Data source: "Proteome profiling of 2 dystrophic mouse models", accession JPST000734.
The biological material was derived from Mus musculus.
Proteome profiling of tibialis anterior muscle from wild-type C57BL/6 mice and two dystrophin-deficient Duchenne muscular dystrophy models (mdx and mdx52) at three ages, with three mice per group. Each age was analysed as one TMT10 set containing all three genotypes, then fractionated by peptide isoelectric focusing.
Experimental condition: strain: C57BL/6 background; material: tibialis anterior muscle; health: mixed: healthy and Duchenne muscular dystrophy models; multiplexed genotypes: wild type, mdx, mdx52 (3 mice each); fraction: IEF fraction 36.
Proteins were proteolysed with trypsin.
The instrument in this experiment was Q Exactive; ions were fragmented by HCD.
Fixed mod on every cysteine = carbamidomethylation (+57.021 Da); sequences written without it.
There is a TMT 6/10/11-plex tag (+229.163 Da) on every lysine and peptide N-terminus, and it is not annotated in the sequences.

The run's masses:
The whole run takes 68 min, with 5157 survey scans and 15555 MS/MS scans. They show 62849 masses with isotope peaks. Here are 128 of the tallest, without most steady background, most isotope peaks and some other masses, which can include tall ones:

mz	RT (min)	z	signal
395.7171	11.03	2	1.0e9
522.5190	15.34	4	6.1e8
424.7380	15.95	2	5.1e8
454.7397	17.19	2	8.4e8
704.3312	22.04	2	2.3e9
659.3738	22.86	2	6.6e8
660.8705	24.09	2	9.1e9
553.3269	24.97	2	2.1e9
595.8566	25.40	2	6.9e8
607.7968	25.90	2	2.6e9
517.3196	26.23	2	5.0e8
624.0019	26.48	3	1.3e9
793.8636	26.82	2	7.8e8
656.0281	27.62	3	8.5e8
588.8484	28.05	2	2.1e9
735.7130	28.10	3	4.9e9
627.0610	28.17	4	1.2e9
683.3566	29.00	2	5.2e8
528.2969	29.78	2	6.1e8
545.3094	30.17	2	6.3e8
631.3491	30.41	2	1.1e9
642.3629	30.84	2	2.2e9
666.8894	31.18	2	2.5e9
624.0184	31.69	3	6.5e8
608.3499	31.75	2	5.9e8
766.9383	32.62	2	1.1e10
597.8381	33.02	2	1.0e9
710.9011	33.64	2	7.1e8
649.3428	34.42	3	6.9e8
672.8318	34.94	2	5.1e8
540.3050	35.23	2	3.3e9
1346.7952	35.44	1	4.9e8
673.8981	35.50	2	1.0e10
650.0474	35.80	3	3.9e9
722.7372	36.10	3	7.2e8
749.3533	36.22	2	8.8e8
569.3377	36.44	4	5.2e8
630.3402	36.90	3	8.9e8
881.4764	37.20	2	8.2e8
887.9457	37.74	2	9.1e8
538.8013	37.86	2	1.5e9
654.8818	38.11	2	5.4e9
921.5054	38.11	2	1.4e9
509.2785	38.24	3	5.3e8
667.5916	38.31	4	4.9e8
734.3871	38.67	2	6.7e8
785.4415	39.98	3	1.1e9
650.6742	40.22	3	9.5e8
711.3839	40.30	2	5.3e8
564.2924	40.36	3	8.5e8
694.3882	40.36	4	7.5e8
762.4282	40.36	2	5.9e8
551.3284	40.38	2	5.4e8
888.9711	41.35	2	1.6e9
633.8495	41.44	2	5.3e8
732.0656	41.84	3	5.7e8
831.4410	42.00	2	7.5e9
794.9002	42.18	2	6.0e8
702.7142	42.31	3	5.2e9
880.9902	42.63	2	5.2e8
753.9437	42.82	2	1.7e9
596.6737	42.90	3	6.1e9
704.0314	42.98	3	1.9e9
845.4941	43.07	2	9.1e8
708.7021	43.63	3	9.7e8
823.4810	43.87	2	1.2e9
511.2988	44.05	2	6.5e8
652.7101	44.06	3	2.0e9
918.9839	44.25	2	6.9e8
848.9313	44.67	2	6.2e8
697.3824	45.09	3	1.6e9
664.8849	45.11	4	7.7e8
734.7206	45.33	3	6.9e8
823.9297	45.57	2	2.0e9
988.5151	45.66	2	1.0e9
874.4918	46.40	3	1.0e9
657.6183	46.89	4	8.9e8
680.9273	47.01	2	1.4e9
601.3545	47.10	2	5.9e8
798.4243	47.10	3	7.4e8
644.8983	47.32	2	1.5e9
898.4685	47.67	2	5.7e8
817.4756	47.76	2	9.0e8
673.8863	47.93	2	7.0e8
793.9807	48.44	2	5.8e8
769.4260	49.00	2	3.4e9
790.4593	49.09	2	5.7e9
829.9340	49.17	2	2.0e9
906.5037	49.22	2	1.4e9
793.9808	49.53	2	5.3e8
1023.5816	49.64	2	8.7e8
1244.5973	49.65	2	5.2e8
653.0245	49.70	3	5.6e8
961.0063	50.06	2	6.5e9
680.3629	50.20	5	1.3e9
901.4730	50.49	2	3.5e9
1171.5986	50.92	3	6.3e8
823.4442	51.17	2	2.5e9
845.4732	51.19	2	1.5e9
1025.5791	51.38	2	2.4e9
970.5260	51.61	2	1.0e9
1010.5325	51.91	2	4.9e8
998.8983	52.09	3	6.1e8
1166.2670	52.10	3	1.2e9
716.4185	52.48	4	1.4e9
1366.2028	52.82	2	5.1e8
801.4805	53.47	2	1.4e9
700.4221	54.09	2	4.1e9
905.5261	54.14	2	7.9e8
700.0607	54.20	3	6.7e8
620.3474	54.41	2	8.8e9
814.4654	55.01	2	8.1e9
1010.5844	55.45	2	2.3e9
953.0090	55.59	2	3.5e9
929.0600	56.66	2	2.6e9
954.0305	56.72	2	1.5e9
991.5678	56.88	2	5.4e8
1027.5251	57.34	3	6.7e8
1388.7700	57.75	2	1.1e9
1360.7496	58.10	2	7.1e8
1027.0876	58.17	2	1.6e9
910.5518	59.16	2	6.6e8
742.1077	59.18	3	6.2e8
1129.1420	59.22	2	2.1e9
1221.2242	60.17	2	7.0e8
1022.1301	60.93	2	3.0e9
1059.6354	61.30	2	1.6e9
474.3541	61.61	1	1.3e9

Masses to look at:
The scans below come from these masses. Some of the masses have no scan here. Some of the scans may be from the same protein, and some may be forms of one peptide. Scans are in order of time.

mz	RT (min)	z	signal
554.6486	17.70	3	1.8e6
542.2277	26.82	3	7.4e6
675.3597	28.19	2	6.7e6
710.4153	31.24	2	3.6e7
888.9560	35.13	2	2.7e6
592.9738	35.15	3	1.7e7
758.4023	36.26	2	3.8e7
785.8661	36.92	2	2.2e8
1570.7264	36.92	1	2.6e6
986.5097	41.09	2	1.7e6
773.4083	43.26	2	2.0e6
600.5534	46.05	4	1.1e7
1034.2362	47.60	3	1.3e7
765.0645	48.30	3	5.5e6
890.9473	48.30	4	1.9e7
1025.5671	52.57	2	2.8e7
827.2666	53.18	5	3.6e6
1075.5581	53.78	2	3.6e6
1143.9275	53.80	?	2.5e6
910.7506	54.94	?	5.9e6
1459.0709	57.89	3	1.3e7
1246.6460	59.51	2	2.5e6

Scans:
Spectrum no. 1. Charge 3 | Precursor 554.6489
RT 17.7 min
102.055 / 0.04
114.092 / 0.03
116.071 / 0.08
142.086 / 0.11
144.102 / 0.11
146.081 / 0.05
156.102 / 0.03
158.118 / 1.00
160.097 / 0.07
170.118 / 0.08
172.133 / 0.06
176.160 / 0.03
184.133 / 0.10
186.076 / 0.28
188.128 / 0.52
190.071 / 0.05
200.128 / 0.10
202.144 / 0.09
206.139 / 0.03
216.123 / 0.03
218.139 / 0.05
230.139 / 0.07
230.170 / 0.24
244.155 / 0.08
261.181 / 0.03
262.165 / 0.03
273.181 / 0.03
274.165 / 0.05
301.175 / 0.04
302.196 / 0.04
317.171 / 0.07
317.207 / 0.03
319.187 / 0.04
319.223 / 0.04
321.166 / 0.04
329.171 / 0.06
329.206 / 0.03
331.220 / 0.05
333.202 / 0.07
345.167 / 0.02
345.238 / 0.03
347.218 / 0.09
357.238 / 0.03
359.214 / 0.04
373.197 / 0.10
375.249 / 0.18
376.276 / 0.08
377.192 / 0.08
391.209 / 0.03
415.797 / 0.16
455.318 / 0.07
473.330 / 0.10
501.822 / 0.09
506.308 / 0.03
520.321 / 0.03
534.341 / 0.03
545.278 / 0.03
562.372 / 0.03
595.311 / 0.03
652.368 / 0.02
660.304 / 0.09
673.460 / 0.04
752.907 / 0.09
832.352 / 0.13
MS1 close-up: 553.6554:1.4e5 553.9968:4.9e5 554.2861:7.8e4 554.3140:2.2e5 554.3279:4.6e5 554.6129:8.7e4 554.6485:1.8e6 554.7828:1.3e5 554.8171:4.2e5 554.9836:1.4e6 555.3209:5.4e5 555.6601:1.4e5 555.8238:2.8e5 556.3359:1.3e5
Ions assigned:
376.276 → y1 +K
473.330 → y2 +P
415.797 → y3^2+ +K
501.822 → y5^2+ +GD
652.368 → y8^2+ +GED
359.214 → b1 +E
545.278 → b3 +GE
660.304 → b4 +D
832.352 → b6 +GD
595.311 → b7^2+ +K
455.318 → y2-H2O
331.220 → a1
102.055 → immonium E
230.170 → tag ion
Ranking:
  EGEDGDKPK [90%]

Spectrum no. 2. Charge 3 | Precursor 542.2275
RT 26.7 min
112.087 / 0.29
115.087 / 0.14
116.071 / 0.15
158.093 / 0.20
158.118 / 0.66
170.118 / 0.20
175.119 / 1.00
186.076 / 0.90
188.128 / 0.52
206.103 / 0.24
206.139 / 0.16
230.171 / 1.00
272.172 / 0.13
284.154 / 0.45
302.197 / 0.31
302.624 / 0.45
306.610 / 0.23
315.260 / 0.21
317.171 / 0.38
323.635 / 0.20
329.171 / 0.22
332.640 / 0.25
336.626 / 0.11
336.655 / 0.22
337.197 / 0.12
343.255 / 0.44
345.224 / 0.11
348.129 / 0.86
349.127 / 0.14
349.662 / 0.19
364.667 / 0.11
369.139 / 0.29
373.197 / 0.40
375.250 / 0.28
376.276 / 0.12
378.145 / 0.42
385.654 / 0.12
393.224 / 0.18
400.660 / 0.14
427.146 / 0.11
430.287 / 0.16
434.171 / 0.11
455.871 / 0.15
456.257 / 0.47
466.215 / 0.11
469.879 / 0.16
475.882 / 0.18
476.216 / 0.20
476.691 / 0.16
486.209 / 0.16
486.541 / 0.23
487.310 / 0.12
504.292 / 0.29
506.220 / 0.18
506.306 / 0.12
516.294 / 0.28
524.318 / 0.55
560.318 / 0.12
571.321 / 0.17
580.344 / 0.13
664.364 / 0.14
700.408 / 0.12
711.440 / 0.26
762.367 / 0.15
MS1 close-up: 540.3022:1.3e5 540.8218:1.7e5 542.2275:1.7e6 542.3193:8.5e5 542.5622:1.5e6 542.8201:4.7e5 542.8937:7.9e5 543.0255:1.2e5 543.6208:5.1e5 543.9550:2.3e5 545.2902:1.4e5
Ions assigned:
175.119 → y1 +R
345.224 → y3 +VA
336.626 → y5^2+ +CE(ca)
343.255 → b1 +L
430.287 → b2 +S
158.093 → y1-NH3
315.260 → a1
112.087 → immonium R-NH3
230.171 → tag ion
Ranking:
  LSTCDM(ox)CEVAR and a calcium ion in place of two protons (+37.947 Da), position not fixed by the fragments [40%]

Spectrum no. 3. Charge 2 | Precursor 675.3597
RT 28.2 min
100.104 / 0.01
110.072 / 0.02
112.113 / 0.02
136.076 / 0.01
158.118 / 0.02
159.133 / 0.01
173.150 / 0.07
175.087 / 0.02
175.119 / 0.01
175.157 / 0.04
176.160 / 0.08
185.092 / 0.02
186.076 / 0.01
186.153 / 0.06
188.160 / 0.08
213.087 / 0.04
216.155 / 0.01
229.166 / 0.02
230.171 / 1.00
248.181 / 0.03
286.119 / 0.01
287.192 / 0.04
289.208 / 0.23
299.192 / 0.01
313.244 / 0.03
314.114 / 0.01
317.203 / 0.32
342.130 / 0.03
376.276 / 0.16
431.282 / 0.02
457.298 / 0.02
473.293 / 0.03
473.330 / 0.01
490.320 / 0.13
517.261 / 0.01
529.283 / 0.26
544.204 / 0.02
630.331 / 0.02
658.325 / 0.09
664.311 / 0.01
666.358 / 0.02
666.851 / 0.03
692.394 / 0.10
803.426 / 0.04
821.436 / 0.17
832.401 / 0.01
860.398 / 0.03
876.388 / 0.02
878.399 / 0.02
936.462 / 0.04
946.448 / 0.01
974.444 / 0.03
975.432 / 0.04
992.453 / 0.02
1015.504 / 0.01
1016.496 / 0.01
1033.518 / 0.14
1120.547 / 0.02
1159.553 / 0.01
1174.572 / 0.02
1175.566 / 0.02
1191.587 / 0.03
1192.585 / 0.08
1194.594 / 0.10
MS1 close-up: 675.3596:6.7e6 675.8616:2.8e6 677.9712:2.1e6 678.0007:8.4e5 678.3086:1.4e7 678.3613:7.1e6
Ions assigned:
376.276 → y1 +K
490.320 → y2 +N
692.394 → y3 +W(ox)
821.436 → y4 +E
936.462 → y5 +D
1033.518 → y6 +P
517.261 → y6^2+
317.203 → b1 +S
529.283 → b3 +PD
658.325 → b4 +E
860.398 → b5 +W(ox)
974.444 → b6 +N
473.293 → y2-NH3
803.426 → y4-H2O
1015.504 → y6-H2O
1016.496 → y6-NH3
289.208 → a1
630.331 → a4
832.401 → a5
946.448 → a6
666.358 → parent-H2O^2+
666.851 → parent-NH3^2+
185.092 → int. PD-CO
213.087 → int. PD
342.130 → int. PDE
544.204 → int. PDEW(ox)
230.171 → tag ion
Ranking:
  SPDEW(ox)NK [90%]

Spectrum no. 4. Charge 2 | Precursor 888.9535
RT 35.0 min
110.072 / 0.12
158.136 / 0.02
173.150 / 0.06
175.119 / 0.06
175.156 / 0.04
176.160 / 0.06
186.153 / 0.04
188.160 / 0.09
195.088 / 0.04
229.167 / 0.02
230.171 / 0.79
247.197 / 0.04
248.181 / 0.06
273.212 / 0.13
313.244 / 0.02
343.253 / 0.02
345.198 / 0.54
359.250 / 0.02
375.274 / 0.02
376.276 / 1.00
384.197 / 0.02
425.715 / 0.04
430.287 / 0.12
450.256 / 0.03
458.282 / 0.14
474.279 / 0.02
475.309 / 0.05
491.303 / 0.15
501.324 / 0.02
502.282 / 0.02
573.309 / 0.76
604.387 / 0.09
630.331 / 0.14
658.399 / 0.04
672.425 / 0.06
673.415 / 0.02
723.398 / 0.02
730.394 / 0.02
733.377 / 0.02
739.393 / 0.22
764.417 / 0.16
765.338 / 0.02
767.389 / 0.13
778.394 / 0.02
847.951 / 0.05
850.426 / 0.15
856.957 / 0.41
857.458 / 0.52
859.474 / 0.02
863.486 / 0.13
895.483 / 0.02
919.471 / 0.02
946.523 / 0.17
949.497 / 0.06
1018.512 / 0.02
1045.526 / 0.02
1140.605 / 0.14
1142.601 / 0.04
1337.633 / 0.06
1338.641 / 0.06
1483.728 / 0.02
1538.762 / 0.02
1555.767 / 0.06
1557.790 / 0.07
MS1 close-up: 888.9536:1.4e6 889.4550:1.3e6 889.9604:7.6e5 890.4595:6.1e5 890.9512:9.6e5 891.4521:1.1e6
Ions assigned:
376.276 → y1 +K
491.303 → y2 +D
604.387 → y3 +L
764.417 → y4 +C
863.486 → y5 +V
345.198 → b1 +D
458.282 → b2 +I
573.309 → b3 +D
630.331 → b4 +G
767.389 → b5 +H
384.197 → b5^2+
359.250 → y1-NH3
474.279 → y2-NH3
946.523 → y6-CH4SO
1140.605 → y8-CH4SO
850.426 → b6-CH4SO
949.497 → b7-CH4SO
1337.633 → b10-CH4SO
430.287 → a2
739.393 → a5
856.957 → parent-CH4SO^2+
195.088 → int. GH
110.072 → immonium H
230.171 → tag ion
857.458 → parent-CH4SO^2+ iso1
1338.641 → b10-CH4SO iso1
Ranking:
  DIDGHM(ox)VCLDK [99%]

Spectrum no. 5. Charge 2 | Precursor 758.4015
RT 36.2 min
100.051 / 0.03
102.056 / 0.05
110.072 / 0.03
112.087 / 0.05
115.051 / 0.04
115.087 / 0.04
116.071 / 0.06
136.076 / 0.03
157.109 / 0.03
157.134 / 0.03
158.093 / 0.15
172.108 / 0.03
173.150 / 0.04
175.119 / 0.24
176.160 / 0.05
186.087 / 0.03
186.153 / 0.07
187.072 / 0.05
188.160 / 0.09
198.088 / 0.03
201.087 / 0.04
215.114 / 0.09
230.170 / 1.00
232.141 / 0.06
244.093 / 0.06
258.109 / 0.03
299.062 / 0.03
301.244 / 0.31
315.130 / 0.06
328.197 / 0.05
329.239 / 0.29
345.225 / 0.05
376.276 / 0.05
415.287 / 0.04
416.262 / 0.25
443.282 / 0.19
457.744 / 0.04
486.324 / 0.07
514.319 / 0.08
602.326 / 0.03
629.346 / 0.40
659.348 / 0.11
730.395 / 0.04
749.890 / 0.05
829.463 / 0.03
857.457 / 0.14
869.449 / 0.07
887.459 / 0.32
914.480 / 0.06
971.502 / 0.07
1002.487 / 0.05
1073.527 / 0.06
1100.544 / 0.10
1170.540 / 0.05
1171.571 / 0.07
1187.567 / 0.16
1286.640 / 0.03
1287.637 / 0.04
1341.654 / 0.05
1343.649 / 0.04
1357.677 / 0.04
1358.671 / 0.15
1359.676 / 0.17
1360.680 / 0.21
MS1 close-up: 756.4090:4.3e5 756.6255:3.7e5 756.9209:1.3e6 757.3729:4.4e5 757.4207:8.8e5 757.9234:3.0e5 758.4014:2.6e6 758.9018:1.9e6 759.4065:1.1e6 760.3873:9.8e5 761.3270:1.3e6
Ions assigned:
175.119 → y1 +R
232.141 → y2 +G
345.225 → y3 +L
416.262 → y4 +A
602.326 → y6 +GE
659.348 → y7 +G
887.459 → y9 +EV
1002.487 → y10 +D
1073.527 → y11 +A
1187.567 → y12 +N
329.239 → b1 +V
443.282 → b2 +N
514.319 → b3 +A
629.346 → b4 +D
857.457 → b6 +EV
914.480 → b7 +G
971.502 → b8 +G
1100.544 → b9 +E
1171.571 → b10 +A
157.109 → y1-H2O
158.093 → y1-NH3
215.114 → y2-NH3
328.197 → y3-NH3
869.449 → y9-H2O
1170.540 → y12-NH3
301.244 → a1
415.287 → a2
486.324 → a3
829.463 → a6
749.890 → parent-NH3^2+
115.051 → int. GG
186.087 → int. NA
187.072 → int. AD
201.087 → int. EA
244.093 → int. GGE
258.109 → int. GEA
315.130 → int. GGEA
102.056 → immonium E
112.087 → immonium R-NH3
230.170 → tag ion
Ranking:
  VNADEVGGEALGR [99%]

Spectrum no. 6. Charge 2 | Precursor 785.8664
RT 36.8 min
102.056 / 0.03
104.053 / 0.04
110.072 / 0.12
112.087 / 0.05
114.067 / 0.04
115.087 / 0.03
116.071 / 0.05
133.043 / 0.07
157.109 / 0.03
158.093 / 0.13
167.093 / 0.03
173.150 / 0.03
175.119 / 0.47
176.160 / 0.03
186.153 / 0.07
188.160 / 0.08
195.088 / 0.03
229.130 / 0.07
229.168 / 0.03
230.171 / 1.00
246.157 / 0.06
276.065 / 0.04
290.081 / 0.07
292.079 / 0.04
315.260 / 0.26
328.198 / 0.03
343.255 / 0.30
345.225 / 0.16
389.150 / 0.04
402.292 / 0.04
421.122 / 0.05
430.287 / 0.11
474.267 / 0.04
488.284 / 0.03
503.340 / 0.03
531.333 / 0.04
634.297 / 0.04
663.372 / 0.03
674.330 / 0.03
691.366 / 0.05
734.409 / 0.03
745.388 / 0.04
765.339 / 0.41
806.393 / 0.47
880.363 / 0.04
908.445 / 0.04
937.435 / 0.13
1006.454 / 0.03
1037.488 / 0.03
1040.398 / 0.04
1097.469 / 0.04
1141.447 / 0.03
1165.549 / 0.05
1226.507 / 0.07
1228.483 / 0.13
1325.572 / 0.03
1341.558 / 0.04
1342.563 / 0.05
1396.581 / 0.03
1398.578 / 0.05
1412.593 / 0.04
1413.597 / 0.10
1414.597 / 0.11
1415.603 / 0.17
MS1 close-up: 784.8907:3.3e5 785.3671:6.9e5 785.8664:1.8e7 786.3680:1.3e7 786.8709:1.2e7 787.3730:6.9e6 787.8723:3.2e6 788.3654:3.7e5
Ions assigned:
175.119 → y1 +R
246.157 → y2 +A
345.225 → y3 +V
474.267 → y4 +E
634.297 → y5 +C
765.339 → y6 +M
880.363 → y7 +D
1040.398 → y8 +C
1141.447 → y9 +T
1228.483 → y10 +S
343.255 → b1 +L
430.287 → b2 +S
531.333 → b3 +T
691.366 → b4 +C
806.393 → b5 +D
937.435 → b6 +M
1097.469 → b7 +C
1226.507 → b8 +E
1325.572 → b9 +V
157.109 → y1-H2O
158.093 → y1-NH3
229.130 → y2-NH3
328.198 → y3-NH3
315.260 → a1
402.292 → a2
503.340 → a3
663.372 → a4
276.065 → int. CD
290.081 → int. CE
292.079 → int. MC
389.150 → int. CEV
421.122 → int. MCE
102.056 → immonium E
104.053 → immonium M
112.087 → immonium R-NH3
133.043 → immonium C(cam)
230.171 → tag ion
Ranking:
  LSTCDMCEVAR [99%]

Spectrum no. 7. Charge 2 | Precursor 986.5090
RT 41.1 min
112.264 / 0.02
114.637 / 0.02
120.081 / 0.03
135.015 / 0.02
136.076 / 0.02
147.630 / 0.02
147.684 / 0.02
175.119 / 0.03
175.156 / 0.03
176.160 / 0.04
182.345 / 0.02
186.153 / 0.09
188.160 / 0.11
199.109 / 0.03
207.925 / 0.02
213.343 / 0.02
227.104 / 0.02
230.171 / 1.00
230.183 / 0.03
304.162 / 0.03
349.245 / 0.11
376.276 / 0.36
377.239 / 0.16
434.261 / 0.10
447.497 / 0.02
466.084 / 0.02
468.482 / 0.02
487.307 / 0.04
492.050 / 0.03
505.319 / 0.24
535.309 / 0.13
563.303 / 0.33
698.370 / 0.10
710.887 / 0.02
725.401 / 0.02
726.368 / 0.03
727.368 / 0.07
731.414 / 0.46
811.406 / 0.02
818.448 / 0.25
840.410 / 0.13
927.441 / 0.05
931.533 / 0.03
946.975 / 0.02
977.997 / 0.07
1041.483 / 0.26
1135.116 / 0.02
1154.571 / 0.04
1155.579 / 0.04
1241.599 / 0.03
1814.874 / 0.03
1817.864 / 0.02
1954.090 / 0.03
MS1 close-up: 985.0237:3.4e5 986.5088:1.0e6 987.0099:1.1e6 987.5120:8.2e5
Ions assigned:
376.276 → y1 +K
505.319 → y2 +E
731.414 → y4 +PE
818.448 → y5 +S
931.533 → y6 +I
377.239 → b1 +F
434.261 → b2 +G
563.303 → b3 +E
726.368 → b4 +Y
840.410 → b5 +N
927.441 → b6 +S
1041.483 → b7 +N
1154.571 → b8 +I
1241.599 → b9 +S
487.307 → y2-H2O
349.245 → a1
535.309 → a3
698.370 → a4
977.997 → parent-NH3^2+
199.109 → int. PE-CO
227.104 → int. PE
120.081 → immonium F
136.076 → immonium Y
230.171 → tag ion
1155.579 → b8 iso1
Ranking:
  FGEYNSNISPEEK [99%]

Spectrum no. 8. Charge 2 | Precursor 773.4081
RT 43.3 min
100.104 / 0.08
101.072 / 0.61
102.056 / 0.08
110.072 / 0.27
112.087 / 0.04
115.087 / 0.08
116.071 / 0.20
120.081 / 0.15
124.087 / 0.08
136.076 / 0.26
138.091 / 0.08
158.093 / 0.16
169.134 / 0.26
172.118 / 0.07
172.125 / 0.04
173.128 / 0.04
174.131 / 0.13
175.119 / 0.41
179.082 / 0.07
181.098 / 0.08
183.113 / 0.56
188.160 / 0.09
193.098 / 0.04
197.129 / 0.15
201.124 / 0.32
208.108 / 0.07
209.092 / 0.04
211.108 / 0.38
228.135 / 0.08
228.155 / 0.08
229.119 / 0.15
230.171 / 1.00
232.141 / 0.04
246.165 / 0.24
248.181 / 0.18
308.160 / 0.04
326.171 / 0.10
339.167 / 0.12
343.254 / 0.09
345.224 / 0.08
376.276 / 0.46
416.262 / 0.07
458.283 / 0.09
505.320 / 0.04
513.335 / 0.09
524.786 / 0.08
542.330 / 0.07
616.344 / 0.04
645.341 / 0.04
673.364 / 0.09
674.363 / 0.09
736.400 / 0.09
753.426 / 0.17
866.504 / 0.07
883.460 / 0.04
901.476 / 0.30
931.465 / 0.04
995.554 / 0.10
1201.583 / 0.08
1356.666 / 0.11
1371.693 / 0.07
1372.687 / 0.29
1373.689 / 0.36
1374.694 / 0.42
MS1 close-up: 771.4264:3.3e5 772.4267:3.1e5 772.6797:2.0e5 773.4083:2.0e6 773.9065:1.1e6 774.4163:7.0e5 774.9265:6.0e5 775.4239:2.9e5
Ions assigned:
175.119 → y1 +R
232.141 → y2 +G
345.224 → y3 +L
416.262 → y4 +A
616.344 → y6 +GE(me)
673.364 → y7 +G
901.476 → y9 +EV
645.341 → b4
1201.583 → b10
1371.693 → b12 +LG
158.093 → y1-NH3
883.460 → y9-H2O
102.056 → immonium E
112.087 → immonium R-NH3
230.171 → tag ion
Ranking:
  VNSDEVGGE(me)ALGR [40%]

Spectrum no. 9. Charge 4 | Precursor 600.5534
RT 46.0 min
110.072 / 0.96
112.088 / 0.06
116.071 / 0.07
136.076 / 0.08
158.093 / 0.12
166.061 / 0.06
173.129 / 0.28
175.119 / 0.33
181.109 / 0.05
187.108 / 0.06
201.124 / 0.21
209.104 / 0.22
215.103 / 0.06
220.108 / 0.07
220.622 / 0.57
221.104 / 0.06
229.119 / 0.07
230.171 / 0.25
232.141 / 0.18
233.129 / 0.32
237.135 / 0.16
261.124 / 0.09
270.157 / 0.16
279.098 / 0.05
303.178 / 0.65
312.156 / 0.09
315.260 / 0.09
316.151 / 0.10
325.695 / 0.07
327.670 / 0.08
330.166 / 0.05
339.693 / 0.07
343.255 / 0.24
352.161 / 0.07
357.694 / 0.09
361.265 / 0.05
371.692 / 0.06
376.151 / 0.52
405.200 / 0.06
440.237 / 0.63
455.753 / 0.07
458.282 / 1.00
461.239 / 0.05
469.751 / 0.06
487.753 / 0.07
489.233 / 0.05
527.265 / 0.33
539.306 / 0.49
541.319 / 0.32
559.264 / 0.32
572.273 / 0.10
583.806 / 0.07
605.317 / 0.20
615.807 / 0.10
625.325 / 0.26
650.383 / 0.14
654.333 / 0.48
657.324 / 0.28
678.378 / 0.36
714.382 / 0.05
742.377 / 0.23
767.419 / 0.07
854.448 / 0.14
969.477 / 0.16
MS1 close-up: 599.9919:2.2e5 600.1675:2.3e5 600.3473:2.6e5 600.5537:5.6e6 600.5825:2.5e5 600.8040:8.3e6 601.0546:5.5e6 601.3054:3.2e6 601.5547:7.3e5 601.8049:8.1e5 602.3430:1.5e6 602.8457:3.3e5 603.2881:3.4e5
Ions assigned:
175.119 → y1 +R
232.141 → y2 +G
303.178 → y3 +A
440.237 → y4 +H
220.622 → y4^2+
539.306 → y5 +V
270.157 → y5^2+
654.333 → y6 +D
327.670 → y6^2+
767.419 → y7 +L
854.448 → y8 +S
969.477 → y9 +D
343.255 → b1 +L
458.282 → b2 +N(deam)
605.317 → b3 +M(ox)
742.377 → b4 +H
371.692 → b4^2+
559.264 → b7^2+ +PYD
615.807 → b8^2+ +L
158.093 → y1-NH3
541.319 → b3-CH4SO
678.378 → b4-CH4SO
657.324 → b9-H2O^2+
315.260 → a1
714.382 → a4
173.129 → int. TV-CO
181.109 → int. HA-CO
187.108 → int. VD-CO
201.124 → int. TV
209.104 → int. HA
215.103 → int. VD
229.119 → int. DL
233.129 → int. PY-CO
237.135 → int. VH
261.124 → int. PY
279.098 → int. YD
312.156 → int. DLT-H2O
316.151 → int. TVD
330.166 → int. DLT
352.161 → int. DVH
376.151 → int. PYD
489.233 → int. PYDL
110.072 → immonium H
112.088 → immonium R-NH3
136.076 → immonium Y
230.171 → tag ion
Ranking:
  LN(deam)M(ox)HPYDLTVDSLDVHAGR [99%]

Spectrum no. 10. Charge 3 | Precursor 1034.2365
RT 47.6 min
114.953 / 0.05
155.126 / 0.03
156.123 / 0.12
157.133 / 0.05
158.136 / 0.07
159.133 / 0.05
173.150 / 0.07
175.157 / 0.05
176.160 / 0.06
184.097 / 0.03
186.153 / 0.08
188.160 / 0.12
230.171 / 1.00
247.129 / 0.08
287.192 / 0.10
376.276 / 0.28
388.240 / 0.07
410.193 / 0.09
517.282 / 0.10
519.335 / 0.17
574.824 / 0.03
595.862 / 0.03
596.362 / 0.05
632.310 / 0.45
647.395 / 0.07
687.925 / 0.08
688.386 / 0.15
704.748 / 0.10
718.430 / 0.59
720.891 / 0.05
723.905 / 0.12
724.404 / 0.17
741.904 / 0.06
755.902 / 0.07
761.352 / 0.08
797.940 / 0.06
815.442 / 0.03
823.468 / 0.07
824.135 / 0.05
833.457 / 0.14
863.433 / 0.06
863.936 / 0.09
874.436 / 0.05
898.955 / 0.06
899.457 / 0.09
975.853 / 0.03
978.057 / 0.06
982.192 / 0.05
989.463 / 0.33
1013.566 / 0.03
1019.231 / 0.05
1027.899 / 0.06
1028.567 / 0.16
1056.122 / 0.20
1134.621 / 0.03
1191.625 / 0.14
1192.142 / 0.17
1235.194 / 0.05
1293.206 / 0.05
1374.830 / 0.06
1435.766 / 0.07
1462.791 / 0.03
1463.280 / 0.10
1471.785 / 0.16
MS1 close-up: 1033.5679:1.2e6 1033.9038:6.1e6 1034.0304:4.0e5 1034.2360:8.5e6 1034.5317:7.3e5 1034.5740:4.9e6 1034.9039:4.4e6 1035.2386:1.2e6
Ions assigned: -
Ranking: unassigned

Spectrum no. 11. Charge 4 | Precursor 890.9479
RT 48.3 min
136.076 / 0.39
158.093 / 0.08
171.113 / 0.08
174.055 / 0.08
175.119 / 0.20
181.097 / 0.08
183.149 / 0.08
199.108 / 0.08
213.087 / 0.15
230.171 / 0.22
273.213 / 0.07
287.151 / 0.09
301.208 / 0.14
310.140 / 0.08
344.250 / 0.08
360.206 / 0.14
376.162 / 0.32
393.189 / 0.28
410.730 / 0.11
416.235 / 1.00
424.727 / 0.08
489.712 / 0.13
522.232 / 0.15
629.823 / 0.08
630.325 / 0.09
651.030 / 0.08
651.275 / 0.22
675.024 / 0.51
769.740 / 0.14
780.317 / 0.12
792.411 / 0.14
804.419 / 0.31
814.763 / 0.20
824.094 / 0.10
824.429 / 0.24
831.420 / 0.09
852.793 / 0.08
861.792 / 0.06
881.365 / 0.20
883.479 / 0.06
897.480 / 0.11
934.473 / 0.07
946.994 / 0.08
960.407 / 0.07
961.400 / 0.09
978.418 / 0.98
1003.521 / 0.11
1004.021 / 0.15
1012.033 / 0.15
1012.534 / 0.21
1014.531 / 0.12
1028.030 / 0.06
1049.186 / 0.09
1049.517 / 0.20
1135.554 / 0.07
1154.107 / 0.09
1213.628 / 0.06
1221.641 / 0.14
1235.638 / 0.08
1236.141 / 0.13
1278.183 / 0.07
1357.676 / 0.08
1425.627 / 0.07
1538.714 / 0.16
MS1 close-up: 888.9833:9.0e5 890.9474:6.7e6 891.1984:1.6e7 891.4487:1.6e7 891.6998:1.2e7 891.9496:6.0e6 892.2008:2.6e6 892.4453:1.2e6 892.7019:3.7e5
Ions assigned:
175.119 → y1 +R
393.189 → y2 +W(diox)
522.232 → y3 +E
651.275 → y4 +E
780.317 → y5 +E
881.365 → y6 +T
978.418 → y7 +P
489.712 → y7^2+
1425.627 → y12
1538.714 → y13 +I
1049.186 → y27^3+
301.208 → b1 +A
416.235 → b2 +D
360.206 → b4^2+ +FR
424.727 → b5^2+ +E
629.823 → b9^2+
1012.033 → b16^2+
675.024 → b16^3+
1154.107 → b20^2+
769.740 → b20^3+
1235.638 → b21^2+ +Y
824.094 → b21^3+
861.792 → b22^3+ +I
158.093 → y1-NH3
376.162 → y2-NH3
960.407 → y7-H2O
961.400 → y7-NH3
831.420 → b5-NH3
792.411 → b12-NH3^2+
897.480 → b14-NH3^2+
1003.521 → b16-NH3^2+
273.213 → a1
171.113 → int. IG
181.097 → int. PT-H2O
199.108 → int. PT
213.087 → int. PD
136.076 → immonium Y
230.171 → tag ion
630.325 → b9^2+ iso1
824.429 → b21^3+ iso1
1004.021 → b16-NH3^2+ iso1
1012.534 → b16^2+ iso1
1049.517 → y27^3+ iso1
1236.141 → b21^2+ iso1
Ranking:
  ADFREPNAQVSRPIPDIGGGYIPTEEEW(diox)R [90%]

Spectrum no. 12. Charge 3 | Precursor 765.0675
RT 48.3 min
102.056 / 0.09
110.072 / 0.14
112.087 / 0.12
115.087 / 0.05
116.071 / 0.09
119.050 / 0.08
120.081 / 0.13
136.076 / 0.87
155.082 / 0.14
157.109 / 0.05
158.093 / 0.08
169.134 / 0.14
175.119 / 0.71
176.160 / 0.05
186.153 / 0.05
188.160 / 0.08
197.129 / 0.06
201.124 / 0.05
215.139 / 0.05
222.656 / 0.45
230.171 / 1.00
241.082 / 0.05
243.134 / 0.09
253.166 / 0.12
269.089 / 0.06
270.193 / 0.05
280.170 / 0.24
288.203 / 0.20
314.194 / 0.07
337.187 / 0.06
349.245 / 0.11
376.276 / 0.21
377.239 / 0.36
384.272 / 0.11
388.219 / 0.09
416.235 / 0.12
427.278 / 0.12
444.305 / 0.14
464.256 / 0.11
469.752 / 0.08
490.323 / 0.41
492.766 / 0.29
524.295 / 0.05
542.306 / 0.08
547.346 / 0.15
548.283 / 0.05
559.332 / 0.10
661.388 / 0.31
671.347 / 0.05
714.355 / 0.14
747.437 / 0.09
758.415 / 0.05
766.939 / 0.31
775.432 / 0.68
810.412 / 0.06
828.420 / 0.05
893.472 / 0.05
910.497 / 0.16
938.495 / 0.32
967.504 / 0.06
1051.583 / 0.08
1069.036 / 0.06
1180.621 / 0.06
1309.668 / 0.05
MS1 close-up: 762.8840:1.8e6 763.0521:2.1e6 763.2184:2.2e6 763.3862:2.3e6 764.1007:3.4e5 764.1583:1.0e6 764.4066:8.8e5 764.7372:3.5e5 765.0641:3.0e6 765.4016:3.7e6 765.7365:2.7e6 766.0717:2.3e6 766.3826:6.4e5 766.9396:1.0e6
Ions assigned:
175.119 → y1 +R
444.305 → y3 +IR
222.656 → y3^2+
559.332 → y4 +D
280.170 → y4^2+
464.256 → y8^2+
492.766 → y9^2+ +G
377.239 → b1 +F
490.323 → b2 +L
547.346 → b3 +G
661.388 → b4 +N
775.432 → b5 +N
938.495 → b6 +Y
1051.583 → b7 +L
1180.621 → b8 +E
1309.668 → b9 +E
157.109 → y1-H2O
158.093 → y1-NH3
314.194 → y2-NH3
427.278 → y3-NH3
542.306 → y4-NH3
714.355 → y6-NH3
967.504 → y9-NH3
548.283 → y10-H2O^2+
349.245 → a1
747.437 → a5
910.497 → a6
155.082 → int. GP
169.134 → int. PV-CO
197.129 → int. PV
215.139 → int. LE-CO
243.134 → int. LE
270.193 → int. IR
102.056 → immonium E
112.087 → immonium R-NH3
120.081 → immonium F
136.076 → immonium Y
230.171 → tag ion
Ranking:
  FLGNNYLEEGPVGN(deam)DIRR [99%]

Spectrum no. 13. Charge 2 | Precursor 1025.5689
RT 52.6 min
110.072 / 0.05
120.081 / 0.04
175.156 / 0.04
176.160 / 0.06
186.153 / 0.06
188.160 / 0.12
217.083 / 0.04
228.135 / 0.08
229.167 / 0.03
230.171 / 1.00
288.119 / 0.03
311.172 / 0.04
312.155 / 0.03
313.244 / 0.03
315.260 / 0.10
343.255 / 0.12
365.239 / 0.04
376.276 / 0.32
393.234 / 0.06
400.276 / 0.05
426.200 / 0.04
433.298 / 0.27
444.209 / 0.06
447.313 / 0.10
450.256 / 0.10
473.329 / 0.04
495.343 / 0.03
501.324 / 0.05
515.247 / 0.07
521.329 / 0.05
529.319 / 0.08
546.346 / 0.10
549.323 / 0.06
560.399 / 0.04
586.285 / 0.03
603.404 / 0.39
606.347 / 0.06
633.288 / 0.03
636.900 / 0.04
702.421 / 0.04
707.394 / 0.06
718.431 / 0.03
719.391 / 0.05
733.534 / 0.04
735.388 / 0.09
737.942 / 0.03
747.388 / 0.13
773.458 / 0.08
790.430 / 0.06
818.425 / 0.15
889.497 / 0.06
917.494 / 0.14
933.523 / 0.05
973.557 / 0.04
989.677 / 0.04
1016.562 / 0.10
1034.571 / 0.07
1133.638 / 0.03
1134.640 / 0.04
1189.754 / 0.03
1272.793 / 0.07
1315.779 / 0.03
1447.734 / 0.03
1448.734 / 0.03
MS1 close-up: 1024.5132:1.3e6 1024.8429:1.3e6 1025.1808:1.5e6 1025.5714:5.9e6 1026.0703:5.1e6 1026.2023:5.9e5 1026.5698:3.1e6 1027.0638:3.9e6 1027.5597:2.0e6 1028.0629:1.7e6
Ions assigned:
376.276 → y1 +K
433.298 → y2 +G
603.404 → y4 +GI
718.431 → y5 +D
933.523 → y8 +GGT
1034.571 → y9 +T
1133.638 → y10 +V
343.255 → b1 +L
400.276 → b2 +G
529.319 → b3 +E
747.388 → b4 +W(diox)
818.425 → b5 +A
917.494 → b6 +V
1016.562 → b7 +V
1447.734 → b12
315.260 → a1
501.324 → a3
719.391 → a4
790.430 → a5
889.497 → a6
228.135 → int. GIG
230.171 → tag ion
1134.640 → y10 iso1
1448.734 → b12 iso1
Ranking:
  LGEW(diox)AVVTGGTDGIGK [90%]

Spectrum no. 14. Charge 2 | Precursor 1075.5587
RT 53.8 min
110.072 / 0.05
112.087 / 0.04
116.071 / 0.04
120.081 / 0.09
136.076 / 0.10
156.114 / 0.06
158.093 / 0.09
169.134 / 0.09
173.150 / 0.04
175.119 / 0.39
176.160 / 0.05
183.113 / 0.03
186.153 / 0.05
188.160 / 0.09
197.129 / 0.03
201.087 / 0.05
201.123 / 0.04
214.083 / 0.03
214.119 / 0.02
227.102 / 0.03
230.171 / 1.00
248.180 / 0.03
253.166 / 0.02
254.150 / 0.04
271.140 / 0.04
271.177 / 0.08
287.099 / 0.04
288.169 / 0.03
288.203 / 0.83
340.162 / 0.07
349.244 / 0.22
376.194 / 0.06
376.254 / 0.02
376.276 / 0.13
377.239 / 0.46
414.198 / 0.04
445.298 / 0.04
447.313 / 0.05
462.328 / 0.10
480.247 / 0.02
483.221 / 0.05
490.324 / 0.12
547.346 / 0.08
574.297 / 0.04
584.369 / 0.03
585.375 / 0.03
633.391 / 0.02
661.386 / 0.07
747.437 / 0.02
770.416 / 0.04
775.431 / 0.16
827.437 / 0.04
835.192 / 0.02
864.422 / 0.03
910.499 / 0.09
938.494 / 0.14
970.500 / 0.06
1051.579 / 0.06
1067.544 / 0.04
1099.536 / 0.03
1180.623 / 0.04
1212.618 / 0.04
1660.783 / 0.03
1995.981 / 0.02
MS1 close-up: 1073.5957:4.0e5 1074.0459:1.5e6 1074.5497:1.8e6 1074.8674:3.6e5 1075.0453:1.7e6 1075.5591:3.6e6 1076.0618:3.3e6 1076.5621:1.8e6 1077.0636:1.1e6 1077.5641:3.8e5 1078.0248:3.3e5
Against scan 12, the neutral mass is about 143.08 Da lighter. The peaks in common include scan 12's b2, b3, b4, b5, b6, b7, b8 and y1.
Ions assigned:
175.119 → y1 +R
288.203 → y2 +I
574.297 → y5 +GND
770.416 → y7 +PV
827.437 → y8 +G
970.500 → y9 +E(me)
1099.536 → y10 +E
1212.618 → y11 +L
1660.783 → y15
377.239 → b1 +F
490.324 → b2 +L
547.346 → b3 +G
661.386 → b4 +N
775.431 → b5 +N
938.494 → b6 +Y
1051.579 → b7 +L
1180.623 → b8 +E
158.093 → y1-NH3
271.177 → y2-NH3
349.244 → a1
462.328 → a2
633.391 → a4
747.437 → a5
910.499 → a6
169.134 → int. PV-CO
197.129 → int. PV
201.087 → int. E(me)G
254.150 → int. GPV
271.140 → int. VGN
287.099 → int. GND
483.221 → int. PVGND
112.087 → immonium R-NH3
120.081 → immonium F
136.076 → immonium Y
230.171 → tag ion
Ranking:
  FLGNNYLEE(me)GPVGNDIR [90%]

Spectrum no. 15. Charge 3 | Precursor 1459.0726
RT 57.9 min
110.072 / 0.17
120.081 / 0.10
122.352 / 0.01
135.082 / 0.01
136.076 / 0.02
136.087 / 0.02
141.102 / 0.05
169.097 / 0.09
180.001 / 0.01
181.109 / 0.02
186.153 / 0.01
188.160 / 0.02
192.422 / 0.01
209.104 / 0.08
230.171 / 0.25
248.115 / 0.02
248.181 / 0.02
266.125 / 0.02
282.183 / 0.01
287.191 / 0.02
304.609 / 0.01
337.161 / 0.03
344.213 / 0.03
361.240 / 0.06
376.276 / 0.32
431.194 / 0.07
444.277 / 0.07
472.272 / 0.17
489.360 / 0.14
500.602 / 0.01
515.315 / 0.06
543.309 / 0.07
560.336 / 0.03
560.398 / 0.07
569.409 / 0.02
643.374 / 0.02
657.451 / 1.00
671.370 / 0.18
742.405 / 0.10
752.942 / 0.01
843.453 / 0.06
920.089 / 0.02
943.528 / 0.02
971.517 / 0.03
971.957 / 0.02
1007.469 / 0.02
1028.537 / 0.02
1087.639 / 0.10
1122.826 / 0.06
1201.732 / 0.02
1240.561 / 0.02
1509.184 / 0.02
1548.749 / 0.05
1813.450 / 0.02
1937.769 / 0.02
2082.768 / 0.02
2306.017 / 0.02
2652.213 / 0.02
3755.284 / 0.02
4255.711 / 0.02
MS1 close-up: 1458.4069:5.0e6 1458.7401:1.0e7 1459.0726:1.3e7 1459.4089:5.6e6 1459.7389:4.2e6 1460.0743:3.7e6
Ions assigned:
376.276 → y1 +K
489.360 → y2 +L
560.398 → y3 +A
657.451 → y4 +P
1087.639 → y8
287.191 → b1 +G
344.213 → b2 +G
472.272 → b3 +Q
543.309 → b4 +A
671.370 → b5 +Q
742.405 → b6 +A
843.453 → b7 +T
971.517 → b8 +Q
1028.537 → b9 +G
1548.749 → b13
971.957 → b17^2+
1007.469 → b18^2+ +A
1240.561 → b22^2+
444.277 → a3
515.315 → a4
643.374 → a5
141.102 → int. PA-CO
169.097 → int. PA
181.109 → int. HA-CO
209.104 → int. HA
266.125 → int. HAG
282.183 → int. LPA
337.161 → int. HAGA
431.194 → int. PAFD
110.072 → immonium H
120.081 → immonium F
136.076 → immonium Y
230.171 → tag ion
Ranking:
  GGQAQATQGYLEDEHAGAHAEEAFFNTILPAFDPALK picked at isotope +2 [95%]

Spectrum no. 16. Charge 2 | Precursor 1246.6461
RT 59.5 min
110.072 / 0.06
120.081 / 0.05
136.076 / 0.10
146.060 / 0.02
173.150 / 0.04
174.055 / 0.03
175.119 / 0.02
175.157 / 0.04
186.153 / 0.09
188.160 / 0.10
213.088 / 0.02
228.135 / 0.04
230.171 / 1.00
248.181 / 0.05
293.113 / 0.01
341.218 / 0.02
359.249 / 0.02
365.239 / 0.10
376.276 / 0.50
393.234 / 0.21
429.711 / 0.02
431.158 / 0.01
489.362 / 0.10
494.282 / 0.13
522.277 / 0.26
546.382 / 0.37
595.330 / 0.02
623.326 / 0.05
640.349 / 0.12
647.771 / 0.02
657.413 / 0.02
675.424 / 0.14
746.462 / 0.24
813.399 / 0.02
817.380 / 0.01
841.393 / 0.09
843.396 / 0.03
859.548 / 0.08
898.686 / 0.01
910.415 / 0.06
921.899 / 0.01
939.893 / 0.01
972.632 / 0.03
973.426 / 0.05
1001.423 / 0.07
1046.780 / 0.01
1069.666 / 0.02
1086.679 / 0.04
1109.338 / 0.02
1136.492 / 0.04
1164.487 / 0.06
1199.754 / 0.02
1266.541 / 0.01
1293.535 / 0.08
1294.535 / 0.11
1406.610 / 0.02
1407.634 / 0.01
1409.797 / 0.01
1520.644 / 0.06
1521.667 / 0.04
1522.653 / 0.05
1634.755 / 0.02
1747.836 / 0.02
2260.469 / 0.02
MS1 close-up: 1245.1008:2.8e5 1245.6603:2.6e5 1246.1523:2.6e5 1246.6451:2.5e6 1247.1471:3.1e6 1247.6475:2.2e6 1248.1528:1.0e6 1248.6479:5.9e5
Ions assigned:
376.276 → y1 +K
489.362 → y2 +L
546.382 → y3 +G
675.424 → y4 +E
746.462 → y5 +A
859.548 → y6 +I
972.632 → y7 +L
1086.679 → y8 +N
1199.754 → y9 +L
393.234 → b1 +Y
522.277 → b2 +E
623.326 → b3 +T
841.393 → b4 +W(diox)
1001.423 → b5 +C
1164.487 → b6 +Y
1293.535 → b7 +E
1406.610 → b8 +L
1520.644 → b9 +N
359.249 → y1-NH3
657.413 → y4-H2O
365.239 → a1
494.282 → a2
595.330 → a3
813.399 → a4
973.426 → a5
1136.492 → a6
228.135 → int. LN
293.113 → int. YE
341.218 → int. LNL
136.076 → immonium Y
230.171 → tag ion
1294.535 → b7 iso1
Ranking:
  YETW(diox)CYELNLIAEGLK [90%]

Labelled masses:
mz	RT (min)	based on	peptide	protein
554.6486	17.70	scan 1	EGEDGDKPK	Nop14
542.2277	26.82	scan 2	LSTCDM(ox)CEVAR + a calcium ion in place of two protons (+37.947 Da) (site open) (only a guess)	Ampd1, if the peptide is right
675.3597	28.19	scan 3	SPDEW(ox)NK	Ampd1
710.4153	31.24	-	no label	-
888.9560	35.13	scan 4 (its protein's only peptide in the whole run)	DIDGHM(ox)VCLDK	Gpx4 (rests on one peptide)
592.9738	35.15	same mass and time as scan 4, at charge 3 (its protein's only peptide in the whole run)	DIDGHM(ox)VCLDK	Gpx4 (rests on one peptide)
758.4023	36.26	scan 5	VNADEVGGEALGR	a variant or close relative of Hbb-b1
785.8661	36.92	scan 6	LSTCDMCEVAR	Ampd1
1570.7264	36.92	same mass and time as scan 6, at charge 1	LSTCDMCEVAR	Ampd1
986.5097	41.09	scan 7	FGEYNSNISPEEK	Nop14
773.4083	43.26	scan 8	VNSDEVGGE(me)ALGR (only a guess)	Hbb-b1 (or a close relative), if the peptide is right
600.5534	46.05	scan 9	LN(deam)M(ox)HPYDLTVDSLDVHAGR	Ampd1
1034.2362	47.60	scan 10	no label	-
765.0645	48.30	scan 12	FLGNNYLEEGPVGN(deam)DIRR	Ampd1
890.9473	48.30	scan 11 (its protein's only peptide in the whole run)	ADFREPNAQVSRPIPDIGGGYIPTEEEW(diox)R	Ociad1 (rests on one peptide)
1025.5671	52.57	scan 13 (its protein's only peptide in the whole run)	LGEW(diox)AVVTGGTDGIGK	Hsd17b12 (rests on one peptide)
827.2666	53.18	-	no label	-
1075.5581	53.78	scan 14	FLGNNYLEE(me)GPVGNDIR	Ampd1
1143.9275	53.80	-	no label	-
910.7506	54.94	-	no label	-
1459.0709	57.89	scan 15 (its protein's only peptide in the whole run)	GGQAQATQGYLEDEHAGAHAEEAFFNTILPAFDPALK picked at isotope +2	Apobec2 (rests on one peptide)
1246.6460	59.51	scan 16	YETW(diox)CYELNLIAEGLK	Ampd1

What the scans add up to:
- Scans 1 and 7: 2 peptides of Nucleolar protein 14 (Nop14, Q8R3N1). These scans cover residues 88-100 and 177-185 of its 860 residues.
- Scans 3, 6, 9, 12, 14 and 16: 6 peptides of AMP deaminase 1 (Ampd1, Q3V1D3). These scans cover residues 346-364, 430-436, 672-682, 698-715 and 727-742 of its 745 residues. Scan 2 may belong here too.